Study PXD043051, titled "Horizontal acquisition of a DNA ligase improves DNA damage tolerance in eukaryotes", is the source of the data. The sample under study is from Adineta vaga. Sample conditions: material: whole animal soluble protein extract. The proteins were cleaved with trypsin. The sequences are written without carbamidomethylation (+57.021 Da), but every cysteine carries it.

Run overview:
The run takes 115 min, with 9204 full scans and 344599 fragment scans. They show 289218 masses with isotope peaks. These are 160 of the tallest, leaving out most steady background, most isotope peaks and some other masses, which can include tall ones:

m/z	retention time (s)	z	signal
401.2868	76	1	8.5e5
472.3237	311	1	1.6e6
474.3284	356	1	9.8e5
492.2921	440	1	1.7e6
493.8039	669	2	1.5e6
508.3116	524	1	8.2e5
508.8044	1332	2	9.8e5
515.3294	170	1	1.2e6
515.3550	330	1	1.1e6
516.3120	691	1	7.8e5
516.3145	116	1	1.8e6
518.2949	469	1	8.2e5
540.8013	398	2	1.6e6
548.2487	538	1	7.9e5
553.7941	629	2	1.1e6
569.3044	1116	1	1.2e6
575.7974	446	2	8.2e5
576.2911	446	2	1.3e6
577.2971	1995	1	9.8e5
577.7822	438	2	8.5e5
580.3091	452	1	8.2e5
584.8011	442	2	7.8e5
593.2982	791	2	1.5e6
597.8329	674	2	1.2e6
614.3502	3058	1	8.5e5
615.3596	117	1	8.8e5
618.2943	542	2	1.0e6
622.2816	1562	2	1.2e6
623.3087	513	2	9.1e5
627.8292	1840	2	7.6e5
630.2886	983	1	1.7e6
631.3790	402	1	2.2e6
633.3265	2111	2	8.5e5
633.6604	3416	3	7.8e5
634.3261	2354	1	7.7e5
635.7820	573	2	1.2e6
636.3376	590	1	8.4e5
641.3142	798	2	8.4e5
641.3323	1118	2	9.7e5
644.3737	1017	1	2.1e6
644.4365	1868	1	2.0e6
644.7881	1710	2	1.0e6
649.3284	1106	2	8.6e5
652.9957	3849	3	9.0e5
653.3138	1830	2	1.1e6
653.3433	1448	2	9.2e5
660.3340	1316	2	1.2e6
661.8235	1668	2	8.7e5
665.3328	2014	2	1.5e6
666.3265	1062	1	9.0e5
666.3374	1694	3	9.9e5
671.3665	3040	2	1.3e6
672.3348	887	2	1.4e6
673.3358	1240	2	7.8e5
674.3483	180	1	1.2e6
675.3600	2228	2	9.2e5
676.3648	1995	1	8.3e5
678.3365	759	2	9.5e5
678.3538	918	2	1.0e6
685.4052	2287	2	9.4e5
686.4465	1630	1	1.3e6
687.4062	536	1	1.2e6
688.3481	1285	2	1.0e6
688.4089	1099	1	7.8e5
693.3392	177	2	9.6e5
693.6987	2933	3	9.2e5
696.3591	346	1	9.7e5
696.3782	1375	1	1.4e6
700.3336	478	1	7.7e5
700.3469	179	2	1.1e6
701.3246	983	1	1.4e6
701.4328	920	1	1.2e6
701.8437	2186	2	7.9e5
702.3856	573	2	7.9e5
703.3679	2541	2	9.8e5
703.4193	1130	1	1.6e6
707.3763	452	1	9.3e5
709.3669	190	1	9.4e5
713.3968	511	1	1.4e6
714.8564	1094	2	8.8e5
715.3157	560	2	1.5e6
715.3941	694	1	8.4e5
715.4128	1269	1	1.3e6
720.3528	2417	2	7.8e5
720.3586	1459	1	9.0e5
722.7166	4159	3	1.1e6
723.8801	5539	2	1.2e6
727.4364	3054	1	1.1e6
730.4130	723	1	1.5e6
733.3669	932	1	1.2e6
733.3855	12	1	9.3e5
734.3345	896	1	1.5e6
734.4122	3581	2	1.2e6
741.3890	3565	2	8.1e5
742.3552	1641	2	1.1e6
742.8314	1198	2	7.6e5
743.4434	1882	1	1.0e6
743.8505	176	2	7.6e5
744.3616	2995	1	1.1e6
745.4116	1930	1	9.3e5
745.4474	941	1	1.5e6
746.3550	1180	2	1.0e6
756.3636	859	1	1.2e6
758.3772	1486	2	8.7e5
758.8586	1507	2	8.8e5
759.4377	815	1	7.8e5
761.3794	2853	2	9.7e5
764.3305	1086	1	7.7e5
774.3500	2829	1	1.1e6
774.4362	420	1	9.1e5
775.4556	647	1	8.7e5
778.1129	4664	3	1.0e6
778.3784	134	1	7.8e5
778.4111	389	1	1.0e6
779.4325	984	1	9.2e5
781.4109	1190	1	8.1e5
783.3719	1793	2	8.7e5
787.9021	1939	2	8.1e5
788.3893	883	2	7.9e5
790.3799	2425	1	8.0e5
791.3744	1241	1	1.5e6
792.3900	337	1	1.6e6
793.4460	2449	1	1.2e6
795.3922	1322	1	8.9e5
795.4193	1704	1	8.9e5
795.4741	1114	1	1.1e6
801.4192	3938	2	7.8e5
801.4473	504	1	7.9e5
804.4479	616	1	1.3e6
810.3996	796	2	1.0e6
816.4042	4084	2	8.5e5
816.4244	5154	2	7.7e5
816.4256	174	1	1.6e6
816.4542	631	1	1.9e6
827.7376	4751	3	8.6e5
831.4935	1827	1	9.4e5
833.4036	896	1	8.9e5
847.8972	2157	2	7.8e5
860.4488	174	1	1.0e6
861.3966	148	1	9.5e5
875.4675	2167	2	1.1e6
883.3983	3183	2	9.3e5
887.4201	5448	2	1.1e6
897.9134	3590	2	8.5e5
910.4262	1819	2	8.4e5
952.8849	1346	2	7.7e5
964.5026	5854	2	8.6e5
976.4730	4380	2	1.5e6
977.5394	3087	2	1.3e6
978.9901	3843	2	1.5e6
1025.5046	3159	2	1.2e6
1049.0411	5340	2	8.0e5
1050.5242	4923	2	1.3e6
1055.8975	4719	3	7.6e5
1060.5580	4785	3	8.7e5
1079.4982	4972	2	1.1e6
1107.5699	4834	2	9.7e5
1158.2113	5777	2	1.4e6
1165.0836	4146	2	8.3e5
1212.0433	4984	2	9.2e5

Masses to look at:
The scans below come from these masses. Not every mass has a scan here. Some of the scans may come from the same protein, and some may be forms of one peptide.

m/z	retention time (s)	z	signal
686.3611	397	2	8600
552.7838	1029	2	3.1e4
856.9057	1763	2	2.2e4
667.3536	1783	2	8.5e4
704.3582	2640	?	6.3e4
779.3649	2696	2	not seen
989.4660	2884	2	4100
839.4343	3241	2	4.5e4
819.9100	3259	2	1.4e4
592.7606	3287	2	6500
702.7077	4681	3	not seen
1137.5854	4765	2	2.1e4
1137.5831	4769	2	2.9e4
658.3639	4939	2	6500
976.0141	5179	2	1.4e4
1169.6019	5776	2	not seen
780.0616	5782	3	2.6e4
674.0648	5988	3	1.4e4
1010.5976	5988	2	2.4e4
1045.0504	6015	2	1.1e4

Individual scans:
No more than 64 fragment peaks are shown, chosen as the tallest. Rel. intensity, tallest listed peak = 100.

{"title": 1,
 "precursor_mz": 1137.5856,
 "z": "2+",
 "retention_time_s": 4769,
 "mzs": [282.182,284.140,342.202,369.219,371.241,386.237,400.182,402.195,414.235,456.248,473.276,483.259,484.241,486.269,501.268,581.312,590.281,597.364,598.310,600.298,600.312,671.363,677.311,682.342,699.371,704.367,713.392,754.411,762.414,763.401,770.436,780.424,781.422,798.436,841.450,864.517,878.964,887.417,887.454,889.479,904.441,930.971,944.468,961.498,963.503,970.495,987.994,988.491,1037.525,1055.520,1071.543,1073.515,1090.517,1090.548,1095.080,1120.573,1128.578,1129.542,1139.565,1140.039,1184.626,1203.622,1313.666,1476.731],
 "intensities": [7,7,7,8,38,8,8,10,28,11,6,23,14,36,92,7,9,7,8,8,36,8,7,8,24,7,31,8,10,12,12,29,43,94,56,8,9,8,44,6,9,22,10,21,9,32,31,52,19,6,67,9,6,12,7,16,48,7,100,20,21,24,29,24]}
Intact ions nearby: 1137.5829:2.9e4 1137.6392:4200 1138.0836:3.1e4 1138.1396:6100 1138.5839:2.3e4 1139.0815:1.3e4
Sequences that fit: no confident match

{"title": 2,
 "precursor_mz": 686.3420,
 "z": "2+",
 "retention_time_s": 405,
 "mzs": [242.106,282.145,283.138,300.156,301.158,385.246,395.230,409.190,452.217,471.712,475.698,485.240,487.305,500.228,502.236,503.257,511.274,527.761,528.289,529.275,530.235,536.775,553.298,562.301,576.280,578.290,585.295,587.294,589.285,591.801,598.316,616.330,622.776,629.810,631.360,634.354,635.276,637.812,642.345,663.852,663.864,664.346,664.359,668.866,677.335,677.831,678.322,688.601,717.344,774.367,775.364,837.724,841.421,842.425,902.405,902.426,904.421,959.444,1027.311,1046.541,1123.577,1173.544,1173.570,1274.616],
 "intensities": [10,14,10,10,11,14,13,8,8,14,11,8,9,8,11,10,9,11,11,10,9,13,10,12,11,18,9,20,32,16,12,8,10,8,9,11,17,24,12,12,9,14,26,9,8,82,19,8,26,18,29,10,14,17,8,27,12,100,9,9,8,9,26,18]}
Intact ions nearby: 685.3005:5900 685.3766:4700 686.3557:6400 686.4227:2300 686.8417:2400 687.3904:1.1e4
Sequences that fit:
1) PTTIGQGQYHNR 0.99
Source protein: Uncharacterized protein (EDS130_LOCUS11844, A0A814CEQ7, Adineta ricciae)
Matched peaks: 959.444 y8, 677.831 precursor-NH3++, 589.285 y4, 902.426 y7, 717.344 y5, 1173.570 y10, 637.812 y11++, 587.294 y10++, 1274.616 y11, 774.367 y6, 578.290 y10-H2O++, 282.145 b3-H2O, 471.712 y8-NH3++, 395.230 b4-H2O, 536.775 y9++, 598.316 b6, 300.156 b3, 409.190 y3-NH3, 677.335 precursor-H2O++

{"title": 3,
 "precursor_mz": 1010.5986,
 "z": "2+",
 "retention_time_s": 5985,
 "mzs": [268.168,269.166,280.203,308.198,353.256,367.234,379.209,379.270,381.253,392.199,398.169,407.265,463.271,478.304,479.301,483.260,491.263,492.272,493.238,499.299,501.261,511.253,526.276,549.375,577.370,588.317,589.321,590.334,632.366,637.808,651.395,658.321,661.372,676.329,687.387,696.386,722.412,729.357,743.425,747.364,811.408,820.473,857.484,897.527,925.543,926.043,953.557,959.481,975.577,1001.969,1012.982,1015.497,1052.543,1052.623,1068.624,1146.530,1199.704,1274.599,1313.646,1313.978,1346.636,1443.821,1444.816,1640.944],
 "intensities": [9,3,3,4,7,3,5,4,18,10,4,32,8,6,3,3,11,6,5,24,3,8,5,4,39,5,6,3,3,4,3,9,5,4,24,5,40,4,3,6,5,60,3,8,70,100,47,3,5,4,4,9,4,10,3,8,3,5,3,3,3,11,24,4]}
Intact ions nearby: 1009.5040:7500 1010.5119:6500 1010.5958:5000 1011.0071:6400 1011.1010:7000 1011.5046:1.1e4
Sequences that fit:
1) AVPIPVPFFVPIMIPVQR 0.99
Source protein: Uncharacterized protein (EDS130_LOCUS11844, A0A814CEQ7, Adineta ricciae)
Matched peaks: 926.043 y16++ iso1, 925.543 y16++, 820.473 y14++, 953.557 y8, 722.412 y12++, 577.370 b6, 407.265 int. VPIP, 499.299 y4, 687.387 int. PVPFFV, 381.253 b4, 1443.821 y12, 491.263 int. VPFF, 392.199 int. PFF, 1052.623 y9, 268.168 b3, 353.256 a4, 478.304 b5, 588.317 int. PVPFF, 308.198 int. PIP, 549.375 a6, 1199.704 y10, 743.425 y6, 651.395 int. PIMIPV
Probable second peptide in the scan: EQASLFAQMGFDGLFFGR, charge 2, m/z 1010.98; its peaks: 379.209 y3, 526.276 y4, 676.329 b6, 696.386 y6, 747.364 b7, 811.408 y7, 1015.497 y9, 1274.599 y11

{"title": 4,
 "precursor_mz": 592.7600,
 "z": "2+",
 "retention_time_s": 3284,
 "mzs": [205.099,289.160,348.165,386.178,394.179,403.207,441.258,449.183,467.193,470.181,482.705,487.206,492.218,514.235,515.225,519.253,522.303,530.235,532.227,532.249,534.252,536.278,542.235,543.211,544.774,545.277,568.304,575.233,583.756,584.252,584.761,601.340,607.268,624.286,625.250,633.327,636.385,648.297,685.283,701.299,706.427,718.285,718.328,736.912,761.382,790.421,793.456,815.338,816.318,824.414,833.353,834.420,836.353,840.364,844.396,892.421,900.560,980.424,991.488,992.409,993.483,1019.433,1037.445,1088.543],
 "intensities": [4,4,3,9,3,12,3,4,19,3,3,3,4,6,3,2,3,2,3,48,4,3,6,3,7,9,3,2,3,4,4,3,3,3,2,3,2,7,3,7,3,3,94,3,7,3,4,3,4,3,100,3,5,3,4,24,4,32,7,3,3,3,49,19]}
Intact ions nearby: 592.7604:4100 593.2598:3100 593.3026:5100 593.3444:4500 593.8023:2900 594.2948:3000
Sequences that fit:
1) FGFDWENNR 0.99
Source protein: Ubiquitinyl hydrolase 1 (OXD698_LOCUS9034, A0A818R4D4, Adineta steineri)
Matched peaks: 833.353 y6, 718.328 y5, 1037.445 y8, 532.249 y4, 980.424 y7, 467.193 b4, 403.207 y3, 386.178 y3-NH3, 701.299 y5-NH3, 514.235 y4-H2O, 289.160 y2, 205.099 b2, 584.252 precursor-NH3++, 449.183 b4-H2O, 583.756 precursor-H2O++, 1019.433 y8-H2O, 515.225 y4-NH3, 815.338 y6-H2O

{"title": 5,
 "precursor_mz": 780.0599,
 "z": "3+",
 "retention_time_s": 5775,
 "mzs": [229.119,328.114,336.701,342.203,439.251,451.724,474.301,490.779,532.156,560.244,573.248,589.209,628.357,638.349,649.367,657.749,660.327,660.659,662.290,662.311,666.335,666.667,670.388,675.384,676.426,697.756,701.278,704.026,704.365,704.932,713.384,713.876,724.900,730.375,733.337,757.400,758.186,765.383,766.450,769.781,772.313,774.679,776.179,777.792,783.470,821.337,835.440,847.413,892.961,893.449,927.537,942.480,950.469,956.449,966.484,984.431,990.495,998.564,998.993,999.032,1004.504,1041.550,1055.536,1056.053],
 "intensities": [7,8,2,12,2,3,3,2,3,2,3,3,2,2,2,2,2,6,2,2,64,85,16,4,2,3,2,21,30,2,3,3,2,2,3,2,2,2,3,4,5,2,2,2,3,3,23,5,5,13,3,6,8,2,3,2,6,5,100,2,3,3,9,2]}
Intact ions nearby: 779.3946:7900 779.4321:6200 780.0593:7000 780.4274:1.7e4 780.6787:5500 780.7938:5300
Sequences that fit:
1) DLLPDDPFEAALVMHAESLVR 0.90
Source protein: Uncharacterized protein (EDS130_LOCUS11844, A0A814CEQ7, Adineta ricciae)
Matched peaks: 998.993 y18++, 666.667 y18+++ iso1, 666.335 y18+++, 704.365 y13-H2O++, 835.440 y15++, 704.026 y19+++, 342.203 b3, 1055.536 y19++, 328.114 int. PDD, 950.469 y17++, 229.119 b2, 990.495 y18-NH3++, 942.480 y8, 892.961 y16++, 713.384 y13++, 1041.550 y9, 474.301 y4, 701.278 int. PDDPFE, 439.251 b4

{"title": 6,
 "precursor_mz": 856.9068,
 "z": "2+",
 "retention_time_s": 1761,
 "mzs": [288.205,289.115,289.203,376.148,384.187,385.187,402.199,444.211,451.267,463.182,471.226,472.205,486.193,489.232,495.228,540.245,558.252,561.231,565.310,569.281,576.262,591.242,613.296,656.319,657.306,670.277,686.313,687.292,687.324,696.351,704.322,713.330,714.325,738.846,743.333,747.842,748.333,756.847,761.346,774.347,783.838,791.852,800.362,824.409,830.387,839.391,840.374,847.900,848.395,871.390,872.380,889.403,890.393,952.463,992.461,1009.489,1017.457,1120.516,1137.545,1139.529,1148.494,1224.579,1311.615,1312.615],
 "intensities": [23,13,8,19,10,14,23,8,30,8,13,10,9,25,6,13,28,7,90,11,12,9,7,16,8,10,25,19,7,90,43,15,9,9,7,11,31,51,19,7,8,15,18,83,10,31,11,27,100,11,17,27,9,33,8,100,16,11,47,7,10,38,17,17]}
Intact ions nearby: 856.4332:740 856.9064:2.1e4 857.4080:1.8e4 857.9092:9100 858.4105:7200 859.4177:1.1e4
Sequences that fit:
1) VSTNSSQGQQMNYLR 0.98
Source protein: a variant or close relative of Uncharacterized protein (EDS130_LOCUS11844, A0A814CEQ7, Adineta ricciae)
Matched peaks: 1009.489 y8, 848.395 precursor-NH3++, 565.310 y4, 696.351 y5, 824.409 y6, 1137.545 y9, 704.322 b7, 1224.579 y10, 952.463 y7, 451.267 y3, 558.252 b6-H2O, 889.403 b9, 847.900 precursor-H2O++, 686.313 b7-H2O, 489.232 b5, 288.205 y2, 402.199 b4, 761.346 b8, 687.292 b7-NH3, 1312.615 y11 iso1, 872.380 b9-NH3, 1311.615 y11, 1017.457 b10, 713.330 y12++, 289.115 int. NSS, 576.262 b6, 871.390 b9-H2O, 1120.516 y9-NH3, 569.281 y9++, 384.187 b4-H2O, 472.205 b5-NH3, 1148.494 b11, 992.461 y8-NH3, 743.333 b8-H2O

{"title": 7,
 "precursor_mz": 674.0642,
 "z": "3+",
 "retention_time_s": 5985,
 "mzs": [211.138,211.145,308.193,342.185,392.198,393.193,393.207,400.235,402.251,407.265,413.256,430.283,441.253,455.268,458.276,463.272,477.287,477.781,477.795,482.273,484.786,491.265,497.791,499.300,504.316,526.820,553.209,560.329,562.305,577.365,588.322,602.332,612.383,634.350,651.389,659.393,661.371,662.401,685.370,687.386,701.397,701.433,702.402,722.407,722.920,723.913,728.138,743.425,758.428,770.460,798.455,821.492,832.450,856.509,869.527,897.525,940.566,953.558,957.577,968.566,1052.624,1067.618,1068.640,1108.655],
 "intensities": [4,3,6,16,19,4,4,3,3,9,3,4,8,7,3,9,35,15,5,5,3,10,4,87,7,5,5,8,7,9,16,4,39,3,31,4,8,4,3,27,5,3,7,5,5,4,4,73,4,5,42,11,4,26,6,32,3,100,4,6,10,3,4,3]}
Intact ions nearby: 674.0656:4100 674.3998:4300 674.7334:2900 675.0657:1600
Same neutral mass as scan 3, in a different charge state and at about the same time. The peaks in common include scan 3's b6, y4, y6, y8, y9 and y12++.
Sequences that fit:
1) AVPIPVPFFVPIMIPVQR 0.99
Source protein: Uncharacterized protein (EDS130_LOCUS11844, A0A814CEQ7, Adineta ricciae)
Matched peaks: 953.558 y8, 499.300 y4, 743.425 y6, 612.383 y5, 477.287 y8++, 651.389 int. PIPVPF, 687.386 int. PVPFFV, 856.509 y7, 392.198 int. PFF, 588.322 int. PVPFF, 342.185 int. PIM, 821.492 b8, 491.265 int. VPFF, 1052.624 y9, 577.365 b6, 407.265 int. VPIP, 441.253 int. PVPF, 504.316 int. PIPVP, 455.268 int. PIMI, 968.566 b9, 482.273 y4-NH3, 526.820 y9++, 722.407 y12++, 211.145 int. PI, 402.251 y3, 1067.618 b10, 940.566 a9

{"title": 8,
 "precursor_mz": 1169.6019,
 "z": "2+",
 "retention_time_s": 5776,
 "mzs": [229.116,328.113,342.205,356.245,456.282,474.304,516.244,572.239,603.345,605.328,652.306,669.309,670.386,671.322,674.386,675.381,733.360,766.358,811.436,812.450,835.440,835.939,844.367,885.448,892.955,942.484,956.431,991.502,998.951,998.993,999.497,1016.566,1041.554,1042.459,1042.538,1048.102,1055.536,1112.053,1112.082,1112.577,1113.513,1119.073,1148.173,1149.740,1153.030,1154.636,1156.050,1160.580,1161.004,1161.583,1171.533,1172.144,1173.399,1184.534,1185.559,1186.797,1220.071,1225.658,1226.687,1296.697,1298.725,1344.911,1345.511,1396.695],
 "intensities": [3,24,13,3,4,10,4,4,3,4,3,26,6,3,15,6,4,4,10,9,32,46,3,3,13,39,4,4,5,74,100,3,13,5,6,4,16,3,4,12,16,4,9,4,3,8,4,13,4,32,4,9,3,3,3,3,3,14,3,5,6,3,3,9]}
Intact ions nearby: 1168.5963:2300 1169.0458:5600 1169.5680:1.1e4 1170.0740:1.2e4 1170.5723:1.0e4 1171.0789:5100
Same neutral mass as scan 5, at another charge and at about the same time. Shared peaks include scan 5's b3, y4, y8, y9, y15++, y16++, y18++ and y19++.
Sequences that fit:
1) DLLPDDPFEAALVMHAESLVR 0.99
Source protein: Uncharacterized protein (EDS130_LOCUS11844, A0A814CEQ7, Adineta ricciae)
Matched peaks: 999.497 y18++ iso1, 998.993 y18++, 835.939 y15++ iso1, 942.484 y8, 835.440 y15++, 669.309 b6, 328.113 int. PDD, 1113.513 b10, 1055.536 y19++, 674.386 y6, 1225.658 y11, 1041.554 y9, 892.955 y16++, 1160.580 precursor-H2O++, 342.205 b3, 474.304 y4, 811.436 y7, 1396.695 b13, 1154.636 y10, 1042.459 b9, 1296.697 y12, 1112.082 y20++, 572.239 int. PDDPF, 516.244 int. PFEAA, 766.358 b7, 1184.534 b11, 229.116 b2, 603.345 y5

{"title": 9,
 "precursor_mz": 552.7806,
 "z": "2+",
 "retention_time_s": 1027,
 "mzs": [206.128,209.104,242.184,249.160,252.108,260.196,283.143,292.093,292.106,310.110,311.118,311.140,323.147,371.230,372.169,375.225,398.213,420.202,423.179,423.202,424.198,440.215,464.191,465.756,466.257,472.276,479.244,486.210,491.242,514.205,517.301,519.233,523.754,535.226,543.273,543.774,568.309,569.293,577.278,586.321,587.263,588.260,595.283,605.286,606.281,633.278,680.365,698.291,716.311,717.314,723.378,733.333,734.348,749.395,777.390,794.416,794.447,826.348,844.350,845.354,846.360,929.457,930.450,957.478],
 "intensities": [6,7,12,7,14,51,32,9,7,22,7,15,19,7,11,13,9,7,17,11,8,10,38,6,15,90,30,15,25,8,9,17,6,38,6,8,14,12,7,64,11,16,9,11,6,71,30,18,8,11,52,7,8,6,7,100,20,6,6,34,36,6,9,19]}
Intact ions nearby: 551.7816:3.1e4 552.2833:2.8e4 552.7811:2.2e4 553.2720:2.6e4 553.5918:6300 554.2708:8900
Sequences that fit:
1) FYAHNPDLK 0.99
Source protein: Uncharacterized protein (EDS130_LOCUS11844, A0A814CEQ7, Adineta ricciae)
Matched peaks: 794.416 y7, 472.276 y4, 633.278 b5, 586.321 y5, 723.378 y6, 260.196 y2, 464.191 int. HNPD, 846.360 b7 iso1, 845.354 b7, 283.143 a2, 479.244 y8++, 491.242 a4, 957.478 y8, 323.147 int. AHN, 423.179 b7++, 519.233 b4, 311.140 b2, 486.210 int. YAHN, 568.309 y5-H2O, 252.108 int. HN, 375.225 y3, 569.293 y5-NH3, 242.184 y2-H2O, 605.286 a5, 372.169 int. YAH, 440.215 int. NPDL, 543.774 precursor-H2O++, 209.104 int. AH, 777.390 y7-NH3, 420.202 int. AHNP

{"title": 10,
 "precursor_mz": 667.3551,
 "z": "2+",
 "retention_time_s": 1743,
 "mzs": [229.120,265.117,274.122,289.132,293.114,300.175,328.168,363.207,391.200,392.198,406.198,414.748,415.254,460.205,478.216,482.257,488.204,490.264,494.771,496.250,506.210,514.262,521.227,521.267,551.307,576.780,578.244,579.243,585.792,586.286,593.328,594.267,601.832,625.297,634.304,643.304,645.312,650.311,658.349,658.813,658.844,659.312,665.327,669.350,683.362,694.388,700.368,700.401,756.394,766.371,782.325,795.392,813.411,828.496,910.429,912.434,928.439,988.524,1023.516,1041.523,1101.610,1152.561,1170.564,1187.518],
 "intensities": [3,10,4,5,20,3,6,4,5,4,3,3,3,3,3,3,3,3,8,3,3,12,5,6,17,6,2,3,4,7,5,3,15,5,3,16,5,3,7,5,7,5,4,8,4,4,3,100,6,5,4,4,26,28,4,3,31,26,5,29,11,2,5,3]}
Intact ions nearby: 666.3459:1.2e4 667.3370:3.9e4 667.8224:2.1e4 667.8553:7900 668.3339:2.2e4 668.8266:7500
Sequences that fit:
1) MTLCKPLVSER 0.99
Source protein: Uncharacterized protein (EDS130_LOCUS11844, A0A814CEQ7, Adineta ricciae)
Matched peaks: 700.401 y6, 828.496 y7, 988.524 y8, 551.307 y9++, 601.832 y10++, 1101.610 y9, 494.771 y8++, 658.844 precursor-NH3++, 658.349 precursor-H2O++, 328.168 b3-H2O, 289.132 int. CK, 391.200 y3, 593.328 y10-NH3++, 274.122 int. LC, 506.210 b4, 478.216 a4, 490.264 y4, 488.204 b4-H2O, 634.304 b5, 414.748 y7++
Probable second peptide in the scan: YELDGIEHTEK, charge 2, m/z 667.32; its peaks: 293.114 b2, 406.198 b3, 514.262 y4, 521.227 b4, 578.244 b5, 643.304 y5, 756.394 y6, 813.411 y7, 928.439 y8, 1041.523 y9, 1170.564 y10, 1187.518 b10

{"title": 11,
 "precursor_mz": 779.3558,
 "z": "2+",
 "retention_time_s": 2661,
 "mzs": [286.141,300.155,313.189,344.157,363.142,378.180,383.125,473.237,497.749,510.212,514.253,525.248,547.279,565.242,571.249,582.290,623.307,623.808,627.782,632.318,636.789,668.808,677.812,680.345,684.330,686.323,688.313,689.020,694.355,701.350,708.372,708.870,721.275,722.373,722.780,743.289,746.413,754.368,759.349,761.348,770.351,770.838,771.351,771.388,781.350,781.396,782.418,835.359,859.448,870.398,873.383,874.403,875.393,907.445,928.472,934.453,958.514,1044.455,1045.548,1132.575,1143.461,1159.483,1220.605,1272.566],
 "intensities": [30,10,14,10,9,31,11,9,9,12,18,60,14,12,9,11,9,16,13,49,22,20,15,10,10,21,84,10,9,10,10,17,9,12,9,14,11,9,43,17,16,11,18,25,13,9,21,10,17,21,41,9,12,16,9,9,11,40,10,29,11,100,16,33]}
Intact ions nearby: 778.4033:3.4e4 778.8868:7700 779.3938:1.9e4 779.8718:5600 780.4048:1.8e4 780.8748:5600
Sequences that fit:
1) GEVLDGNNAYFCAK 0.99
Source protein: Ubiquitinyl hydrolase 1 (OXD698_LOCUS9034, A0A818R4D4, Adineta steineri)
Matched peaks: 1159.483 y10, 688.313 y5, 525.248 y4, 759.349 y6, 873.383 y7, 1044.455 y9, 1272.566 y11, 378.180 y3, 286.141 b3, 636.789 y11++, 870.398 b9, 686.323 y12++, 514.253 b5, 770.351 precursor-H2O++, 677.812 y12-NH3++, 627.782 y11-H2O++, 781.350 b8-H2O, 770.838 precursor-NH3++

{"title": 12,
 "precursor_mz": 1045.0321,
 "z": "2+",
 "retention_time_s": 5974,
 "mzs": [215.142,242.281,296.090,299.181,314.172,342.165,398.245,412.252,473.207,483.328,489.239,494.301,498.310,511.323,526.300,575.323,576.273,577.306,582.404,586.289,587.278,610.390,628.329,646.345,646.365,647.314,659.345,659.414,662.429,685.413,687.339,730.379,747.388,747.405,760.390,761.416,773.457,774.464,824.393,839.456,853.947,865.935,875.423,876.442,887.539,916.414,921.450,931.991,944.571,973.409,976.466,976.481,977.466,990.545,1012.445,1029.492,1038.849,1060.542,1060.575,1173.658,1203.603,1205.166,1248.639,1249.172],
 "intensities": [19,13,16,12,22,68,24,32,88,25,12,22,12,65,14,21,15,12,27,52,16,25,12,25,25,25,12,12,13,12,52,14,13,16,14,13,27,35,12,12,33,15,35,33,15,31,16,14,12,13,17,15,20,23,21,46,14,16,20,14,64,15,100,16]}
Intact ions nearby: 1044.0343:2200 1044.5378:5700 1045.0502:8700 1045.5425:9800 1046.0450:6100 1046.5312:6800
Sequences that fit: no reliable match

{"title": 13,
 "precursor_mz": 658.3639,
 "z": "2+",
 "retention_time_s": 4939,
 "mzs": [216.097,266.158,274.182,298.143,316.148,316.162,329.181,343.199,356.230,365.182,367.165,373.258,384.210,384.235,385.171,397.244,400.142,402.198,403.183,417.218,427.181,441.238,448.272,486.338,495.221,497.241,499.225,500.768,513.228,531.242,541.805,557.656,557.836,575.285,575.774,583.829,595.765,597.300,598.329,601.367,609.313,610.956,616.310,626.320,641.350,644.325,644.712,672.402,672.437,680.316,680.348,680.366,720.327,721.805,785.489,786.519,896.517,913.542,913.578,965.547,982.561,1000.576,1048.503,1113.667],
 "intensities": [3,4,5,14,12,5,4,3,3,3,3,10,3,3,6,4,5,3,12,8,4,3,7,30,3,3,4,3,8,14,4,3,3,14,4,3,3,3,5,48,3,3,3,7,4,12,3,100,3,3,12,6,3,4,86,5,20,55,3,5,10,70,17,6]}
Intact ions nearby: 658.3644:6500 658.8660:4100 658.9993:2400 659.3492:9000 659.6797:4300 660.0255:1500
Sequences that fit:
1) DSLSQLADLVVR 0.99
Source protein: Ubiquitinyl hydrolase 1 (OXD698_LOCUS9034, A0A818R4D4, Adineta steineri)
Matched peaks: 672.402 y6, 785.489 y7, 1000.576 y9, 913.542 y8, 601.367 y5, 486.338 y4, 896.517 y8-NH3, 531.242 b5, 298.143 b3-H2O, 316.148 b3, 403.183 b4, 644.325 b6, 373.258 y3, 982.561 y9-H2O, 513.228 b5-H2O, 626.320 b6-H2O, 448.272 y8-H2O++, 1113.667 y10, 385.171 b4-H2O, 329.181 int. LSQ, 216.097 int. SQ, 384.235 y7-H2O++, 356.230 y3-NH3

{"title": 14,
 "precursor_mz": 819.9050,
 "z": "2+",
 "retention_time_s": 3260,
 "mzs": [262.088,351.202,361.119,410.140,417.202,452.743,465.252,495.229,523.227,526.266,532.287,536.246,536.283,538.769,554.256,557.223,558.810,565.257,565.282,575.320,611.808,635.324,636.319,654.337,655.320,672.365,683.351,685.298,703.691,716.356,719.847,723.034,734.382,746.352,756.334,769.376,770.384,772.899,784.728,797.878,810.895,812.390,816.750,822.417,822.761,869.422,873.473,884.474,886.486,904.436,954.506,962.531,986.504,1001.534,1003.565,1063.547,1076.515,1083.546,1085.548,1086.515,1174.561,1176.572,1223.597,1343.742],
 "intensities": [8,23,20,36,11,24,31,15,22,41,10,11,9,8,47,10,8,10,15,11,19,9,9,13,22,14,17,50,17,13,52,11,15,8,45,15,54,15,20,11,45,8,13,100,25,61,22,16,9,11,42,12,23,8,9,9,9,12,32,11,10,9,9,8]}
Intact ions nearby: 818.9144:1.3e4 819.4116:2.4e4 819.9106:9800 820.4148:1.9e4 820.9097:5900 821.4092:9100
Sequences that fit:
1) TVESHMAISFANFGK 0.99
Source protein: Uncharacterized protein (EDS130_LOCUS11844, A0A814CEQ7, Adineta ricciae)
Matched peaks: 869.422 b8, 770.384 y7, 719.847 y13++, 685.298 b6, 554.256 b5, 756.334 b7, 810.895 precursor-H2O++, 954.506 y9, 526.266 a5, 1085.548 y10, 465.252 y4, 351.202 y3, 655.320 y12++, 611.808 y11++, 683.351 y6, 769.376 y14++, 536.246 b5-H2O, 417.202 b4, 1174.561 b11, 536.283 y5

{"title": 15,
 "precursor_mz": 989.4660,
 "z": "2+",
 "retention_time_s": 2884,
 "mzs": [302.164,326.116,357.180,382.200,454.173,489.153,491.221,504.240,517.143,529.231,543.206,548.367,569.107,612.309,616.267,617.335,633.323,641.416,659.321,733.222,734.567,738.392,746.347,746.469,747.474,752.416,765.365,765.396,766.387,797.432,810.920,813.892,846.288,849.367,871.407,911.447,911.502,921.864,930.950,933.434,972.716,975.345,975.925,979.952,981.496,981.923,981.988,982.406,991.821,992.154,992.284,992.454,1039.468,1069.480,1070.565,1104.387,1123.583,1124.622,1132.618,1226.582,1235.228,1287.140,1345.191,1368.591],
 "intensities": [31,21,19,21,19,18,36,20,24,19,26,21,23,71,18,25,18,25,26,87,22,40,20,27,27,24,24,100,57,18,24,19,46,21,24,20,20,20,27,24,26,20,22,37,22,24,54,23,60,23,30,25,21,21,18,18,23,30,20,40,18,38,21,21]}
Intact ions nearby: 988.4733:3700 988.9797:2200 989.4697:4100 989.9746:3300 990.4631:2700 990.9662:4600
Sequences that fit: none found

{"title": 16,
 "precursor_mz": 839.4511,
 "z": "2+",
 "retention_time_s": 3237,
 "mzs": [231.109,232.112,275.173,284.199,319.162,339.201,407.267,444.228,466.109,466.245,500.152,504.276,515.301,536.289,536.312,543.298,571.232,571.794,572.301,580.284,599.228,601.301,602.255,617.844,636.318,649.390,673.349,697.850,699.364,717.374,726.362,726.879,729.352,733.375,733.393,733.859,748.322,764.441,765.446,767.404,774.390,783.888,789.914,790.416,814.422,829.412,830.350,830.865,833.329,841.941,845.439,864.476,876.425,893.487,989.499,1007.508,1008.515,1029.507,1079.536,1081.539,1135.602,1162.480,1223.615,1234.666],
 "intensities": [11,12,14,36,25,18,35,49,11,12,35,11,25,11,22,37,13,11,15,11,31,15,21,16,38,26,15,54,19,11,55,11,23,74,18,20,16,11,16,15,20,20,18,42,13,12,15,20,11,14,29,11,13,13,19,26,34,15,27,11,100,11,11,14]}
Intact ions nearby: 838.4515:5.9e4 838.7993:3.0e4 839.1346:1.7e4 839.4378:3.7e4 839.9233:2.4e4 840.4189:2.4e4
Sequences that fit:
1) VLACVKDENLEFLK 0.99
Source protein: Ubiquitinyl hydrolase 1 (OXD698_LOCUS9034, A0A818R4D4, Adineta steineri)
Matched peaks: 1135.602 y9, 733.375 y12++, 697.850 y11++, 444.228 b4, 636.318 b11++, 543.298 b5, 284.199 b3, 407.267 y3, 1007.508 y8, 649.390 y5, 515.301 a5, 536.312 y4, 989.499 y8-H2O, 789.914 y13++, 617.844 y10++, 572.301 b10++ iso1, 1029.507 b9, 1234.666 y10, 571.794 b10++

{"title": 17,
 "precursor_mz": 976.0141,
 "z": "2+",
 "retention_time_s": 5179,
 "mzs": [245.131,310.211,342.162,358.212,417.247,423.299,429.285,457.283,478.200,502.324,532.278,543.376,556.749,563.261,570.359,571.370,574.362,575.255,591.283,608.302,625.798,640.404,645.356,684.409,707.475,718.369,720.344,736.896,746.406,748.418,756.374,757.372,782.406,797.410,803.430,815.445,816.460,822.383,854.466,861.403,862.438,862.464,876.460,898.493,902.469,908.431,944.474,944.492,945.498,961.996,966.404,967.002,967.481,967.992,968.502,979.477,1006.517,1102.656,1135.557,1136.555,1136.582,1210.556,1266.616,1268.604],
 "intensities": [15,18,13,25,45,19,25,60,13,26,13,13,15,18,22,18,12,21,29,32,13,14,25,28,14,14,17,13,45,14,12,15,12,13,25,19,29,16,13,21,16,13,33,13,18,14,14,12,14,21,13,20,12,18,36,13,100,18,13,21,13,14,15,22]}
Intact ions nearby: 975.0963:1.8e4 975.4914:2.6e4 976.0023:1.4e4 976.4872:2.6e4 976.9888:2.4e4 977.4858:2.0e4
Sequences that fit:
1) FPLVLNMEPYTLDGVNK as its M+1 isotope 0.99
Source protein: Ubiquitinyl hydrolase 1 (OXD698_LOCUS9034, A0A818R4D4, Adineta steineri)
Matched peaks: 1006.517 y9, 457.283 b4, 417.247 y4, 746.406 y7, 684.409 b6, 645.356 y6, 358.212 b3, 429.285 a4, 570.359 b5, 1136.555 y10 iso1, 967.002 precursor-NH3++, 815.445 b7, 423.299 int. PLVL, 310.211 int. PLV, 1266.616 y11, 245.131 b2, 945.498 b8 iso1, 532.278 y5, 1135.557 y10, 944.492 b8

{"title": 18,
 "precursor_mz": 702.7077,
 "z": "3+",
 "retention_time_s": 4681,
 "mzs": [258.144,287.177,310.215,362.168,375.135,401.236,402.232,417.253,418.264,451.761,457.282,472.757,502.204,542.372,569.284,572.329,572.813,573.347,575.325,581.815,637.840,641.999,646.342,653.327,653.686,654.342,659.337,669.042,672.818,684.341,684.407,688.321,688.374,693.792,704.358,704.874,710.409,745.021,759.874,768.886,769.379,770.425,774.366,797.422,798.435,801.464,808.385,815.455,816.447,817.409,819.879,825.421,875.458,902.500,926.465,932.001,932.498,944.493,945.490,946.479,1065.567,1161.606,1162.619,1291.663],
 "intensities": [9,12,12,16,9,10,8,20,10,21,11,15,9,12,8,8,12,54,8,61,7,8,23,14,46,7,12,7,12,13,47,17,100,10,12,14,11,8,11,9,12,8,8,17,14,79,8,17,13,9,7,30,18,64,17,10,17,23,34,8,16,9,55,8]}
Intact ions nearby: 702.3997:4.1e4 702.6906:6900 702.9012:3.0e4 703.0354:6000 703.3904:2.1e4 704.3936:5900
Sequences that fit:
1) FPLVLNMEPYTLDGVNKR 0.99
Source protein: Ubiquitinyl hydrolase 1 (OXD698_LOCUS9034, A0A818R4D4, Adineta steineri)
Matched peaks: 688.374 y6, 801.464 y7, 902.500 y8, 581.815 y10++, 1162.619 y10, 573.347 y5, 684.407 b6, 653.686 y17+++, 825.421 y14++, 944.493 b8, 646.342 y11++, 451.761 y8++, 417.253 y3, 926.465 b8-H2O, 815.455 b7, 1065.567 y9, 798.435 b7-NH3, 287.177 y5++, 310.215 int. PLV, 572.813 y10-H2O++, 457.282 b4, 759.874 y13-H2O++, 401.236 y7++, 375.135 int. NME, 768.886 y13++, 1291.663 y11

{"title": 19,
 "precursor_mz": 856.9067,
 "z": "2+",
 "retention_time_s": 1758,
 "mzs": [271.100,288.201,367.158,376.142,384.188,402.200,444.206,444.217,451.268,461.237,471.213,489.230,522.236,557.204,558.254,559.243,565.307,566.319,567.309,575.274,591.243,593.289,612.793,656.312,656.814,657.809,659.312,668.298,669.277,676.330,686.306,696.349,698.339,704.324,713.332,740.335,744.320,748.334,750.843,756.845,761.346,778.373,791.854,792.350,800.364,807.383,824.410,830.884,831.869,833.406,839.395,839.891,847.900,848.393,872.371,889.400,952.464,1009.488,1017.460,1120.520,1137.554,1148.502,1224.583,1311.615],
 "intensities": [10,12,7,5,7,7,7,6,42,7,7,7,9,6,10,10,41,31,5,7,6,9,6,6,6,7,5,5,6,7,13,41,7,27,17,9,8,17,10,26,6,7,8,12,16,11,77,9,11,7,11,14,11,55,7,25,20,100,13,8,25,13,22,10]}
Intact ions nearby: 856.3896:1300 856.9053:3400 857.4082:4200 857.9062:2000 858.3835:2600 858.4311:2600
Same precursor as scan 6 and at about the same time. Recurring here: scan 6's y5, y6, y7, y8, y9, y10, y11 and y12++.
Sequences that fit:
1) VSTNSSQGQQMNYLR 0.99
Source protein: a variant or close relative of Uncharacterized protein (EDS130_LOCUS11844, A0A814CEQ7, Adineta ricciae)
Matched peaks: 1009.488 y8, 824.410 y6, 848.393 precursor-NH3++, 451.268 y3, 565.307 y4, 696.349 y5, 704.324 b7, 1137.554 y9, 889.400 b9, 1224.583 y10, 952.464 y7, 713.332 y12++, 686.306 b7-H2O, 1017.460 b10, 1148.502 b11, 288.201 y2, 807.383 y14++, 847.900 precursor-H2O++, 558.254 b6-H2O, 1311.615 y11, 559.243 b6-NH3, 522.236 int. MNYL, 1120.520 y9-NH3, 744.320 b8-NH3, 676.330 a7, 489.230 b5, 872.371 b9-NH3, 461.237 a5, 384.188 b4-H2O, 402.200 b4, 471.213 b5-H2O, 656.814 y11++ iso1, 656.312 y11++, 612.793 y10++, 761.346 b8

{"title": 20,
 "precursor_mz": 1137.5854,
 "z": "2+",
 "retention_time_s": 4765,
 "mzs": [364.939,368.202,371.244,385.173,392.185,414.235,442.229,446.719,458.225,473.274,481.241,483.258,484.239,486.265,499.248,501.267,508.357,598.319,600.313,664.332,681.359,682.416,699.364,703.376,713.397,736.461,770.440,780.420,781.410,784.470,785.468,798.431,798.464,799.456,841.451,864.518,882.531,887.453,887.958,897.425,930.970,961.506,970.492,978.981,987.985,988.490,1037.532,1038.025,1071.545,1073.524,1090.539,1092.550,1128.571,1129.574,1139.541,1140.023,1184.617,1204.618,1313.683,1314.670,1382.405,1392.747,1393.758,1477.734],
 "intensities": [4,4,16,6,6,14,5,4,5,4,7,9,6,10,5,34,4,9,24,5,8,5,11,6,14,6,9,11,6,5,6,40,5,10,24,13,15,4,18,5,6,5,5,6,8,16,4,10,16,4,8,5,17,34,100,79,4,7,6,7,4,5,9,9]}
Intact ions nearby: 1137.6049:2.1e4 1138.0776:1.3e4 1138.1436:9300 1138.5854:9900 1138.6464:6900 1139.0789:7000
Sequences that fit: unidentified

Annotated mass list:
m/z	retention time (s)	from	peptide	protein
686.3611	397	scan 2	PTTIGQGQYHNR	Uncharacterized protein (A0A814CEQ7)
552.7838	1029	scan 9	FYAHNPDLK	Uncharacterized protein (A0A814CEQ7)
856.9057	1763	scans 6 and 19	VSTNSSQGQQMNYLR	a variant or close relative of Uncharacterized protein (A0A814CEQ7)
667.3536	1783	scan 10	MTLCKPLVSER	Uncharacterized protein (A0A814CEQ7)
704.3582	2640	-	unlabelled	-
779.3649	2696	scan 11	GEVLDGNNAYFCAK	Ubiquitinyl hydrolase 1 (A0A818R4D4)
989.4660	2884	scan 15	unlabelled	-
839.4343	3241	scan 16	VLACVKDENLEFLK	Ubiquitinyl hydrolase 1 (A0A818R4D4)
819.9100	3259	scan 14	TVESHMAISFANFGK	Uncharacterized protein (A0A814CEQ7)
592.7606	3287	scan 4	FGFDWENNR	Ubiquitinyl hydrolase 1 (A0A818R4D4)
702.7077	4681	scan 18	FPLVLNMEPYTLDGVNKR	Ubiquitinyl hydrolase 1 (A0A818R4D4)
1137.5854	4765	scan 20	unlabelled	-
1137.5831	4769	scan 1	unlabelled	-
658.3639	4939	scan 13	DSLSQLADLVVR	Ubiquitinyl hydrolase 1 (A0A818R4D4)
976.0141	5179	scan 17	FPLVLNMEPYTLDGVNK as its M+1 isotope	Ubiquitinyl hydrolase 1 (A0A818R4D4)
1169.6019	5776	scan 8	DLLPDDPFEAALVMHAESLVR	Uncharacterized protein (A0A814CEQ7)
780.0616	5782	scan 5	DLLPDDPFEAALVMHAESLVR	Uncharacterized protein (A0A814CEQ7)
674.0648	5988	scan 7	AVPIPVPFFVPIMIPVQR	Uncharacterized protein (A0A814CEQ7)
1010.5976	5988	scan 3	AVPIPVPFFVPIMIPVQR	Uncharacterized protein (A0A814CEQ7)
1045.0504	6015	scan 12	unlabelled	-

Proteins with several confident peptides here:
- Scans 2, 3, 5, 6, 7, 8, 9, 10, 14 and 19: 7 peptides of Uncharacterized protein (EDS130_LOCUS11844, A0A814CEQ7, Adineta ricciae) or of its close relatives.
- Scans 4, 11, 13, 16, 17 and 18: 6 peptides of Ubiquitinyl hydrolase 1 (OXD698_LOCUS9034, A0A818R4D4, Adineta steineri). These scans cover residues 1910-1923, 1950-1958, 1968-1985, 2163-2174 and 2192-2205 of its 2717 residues.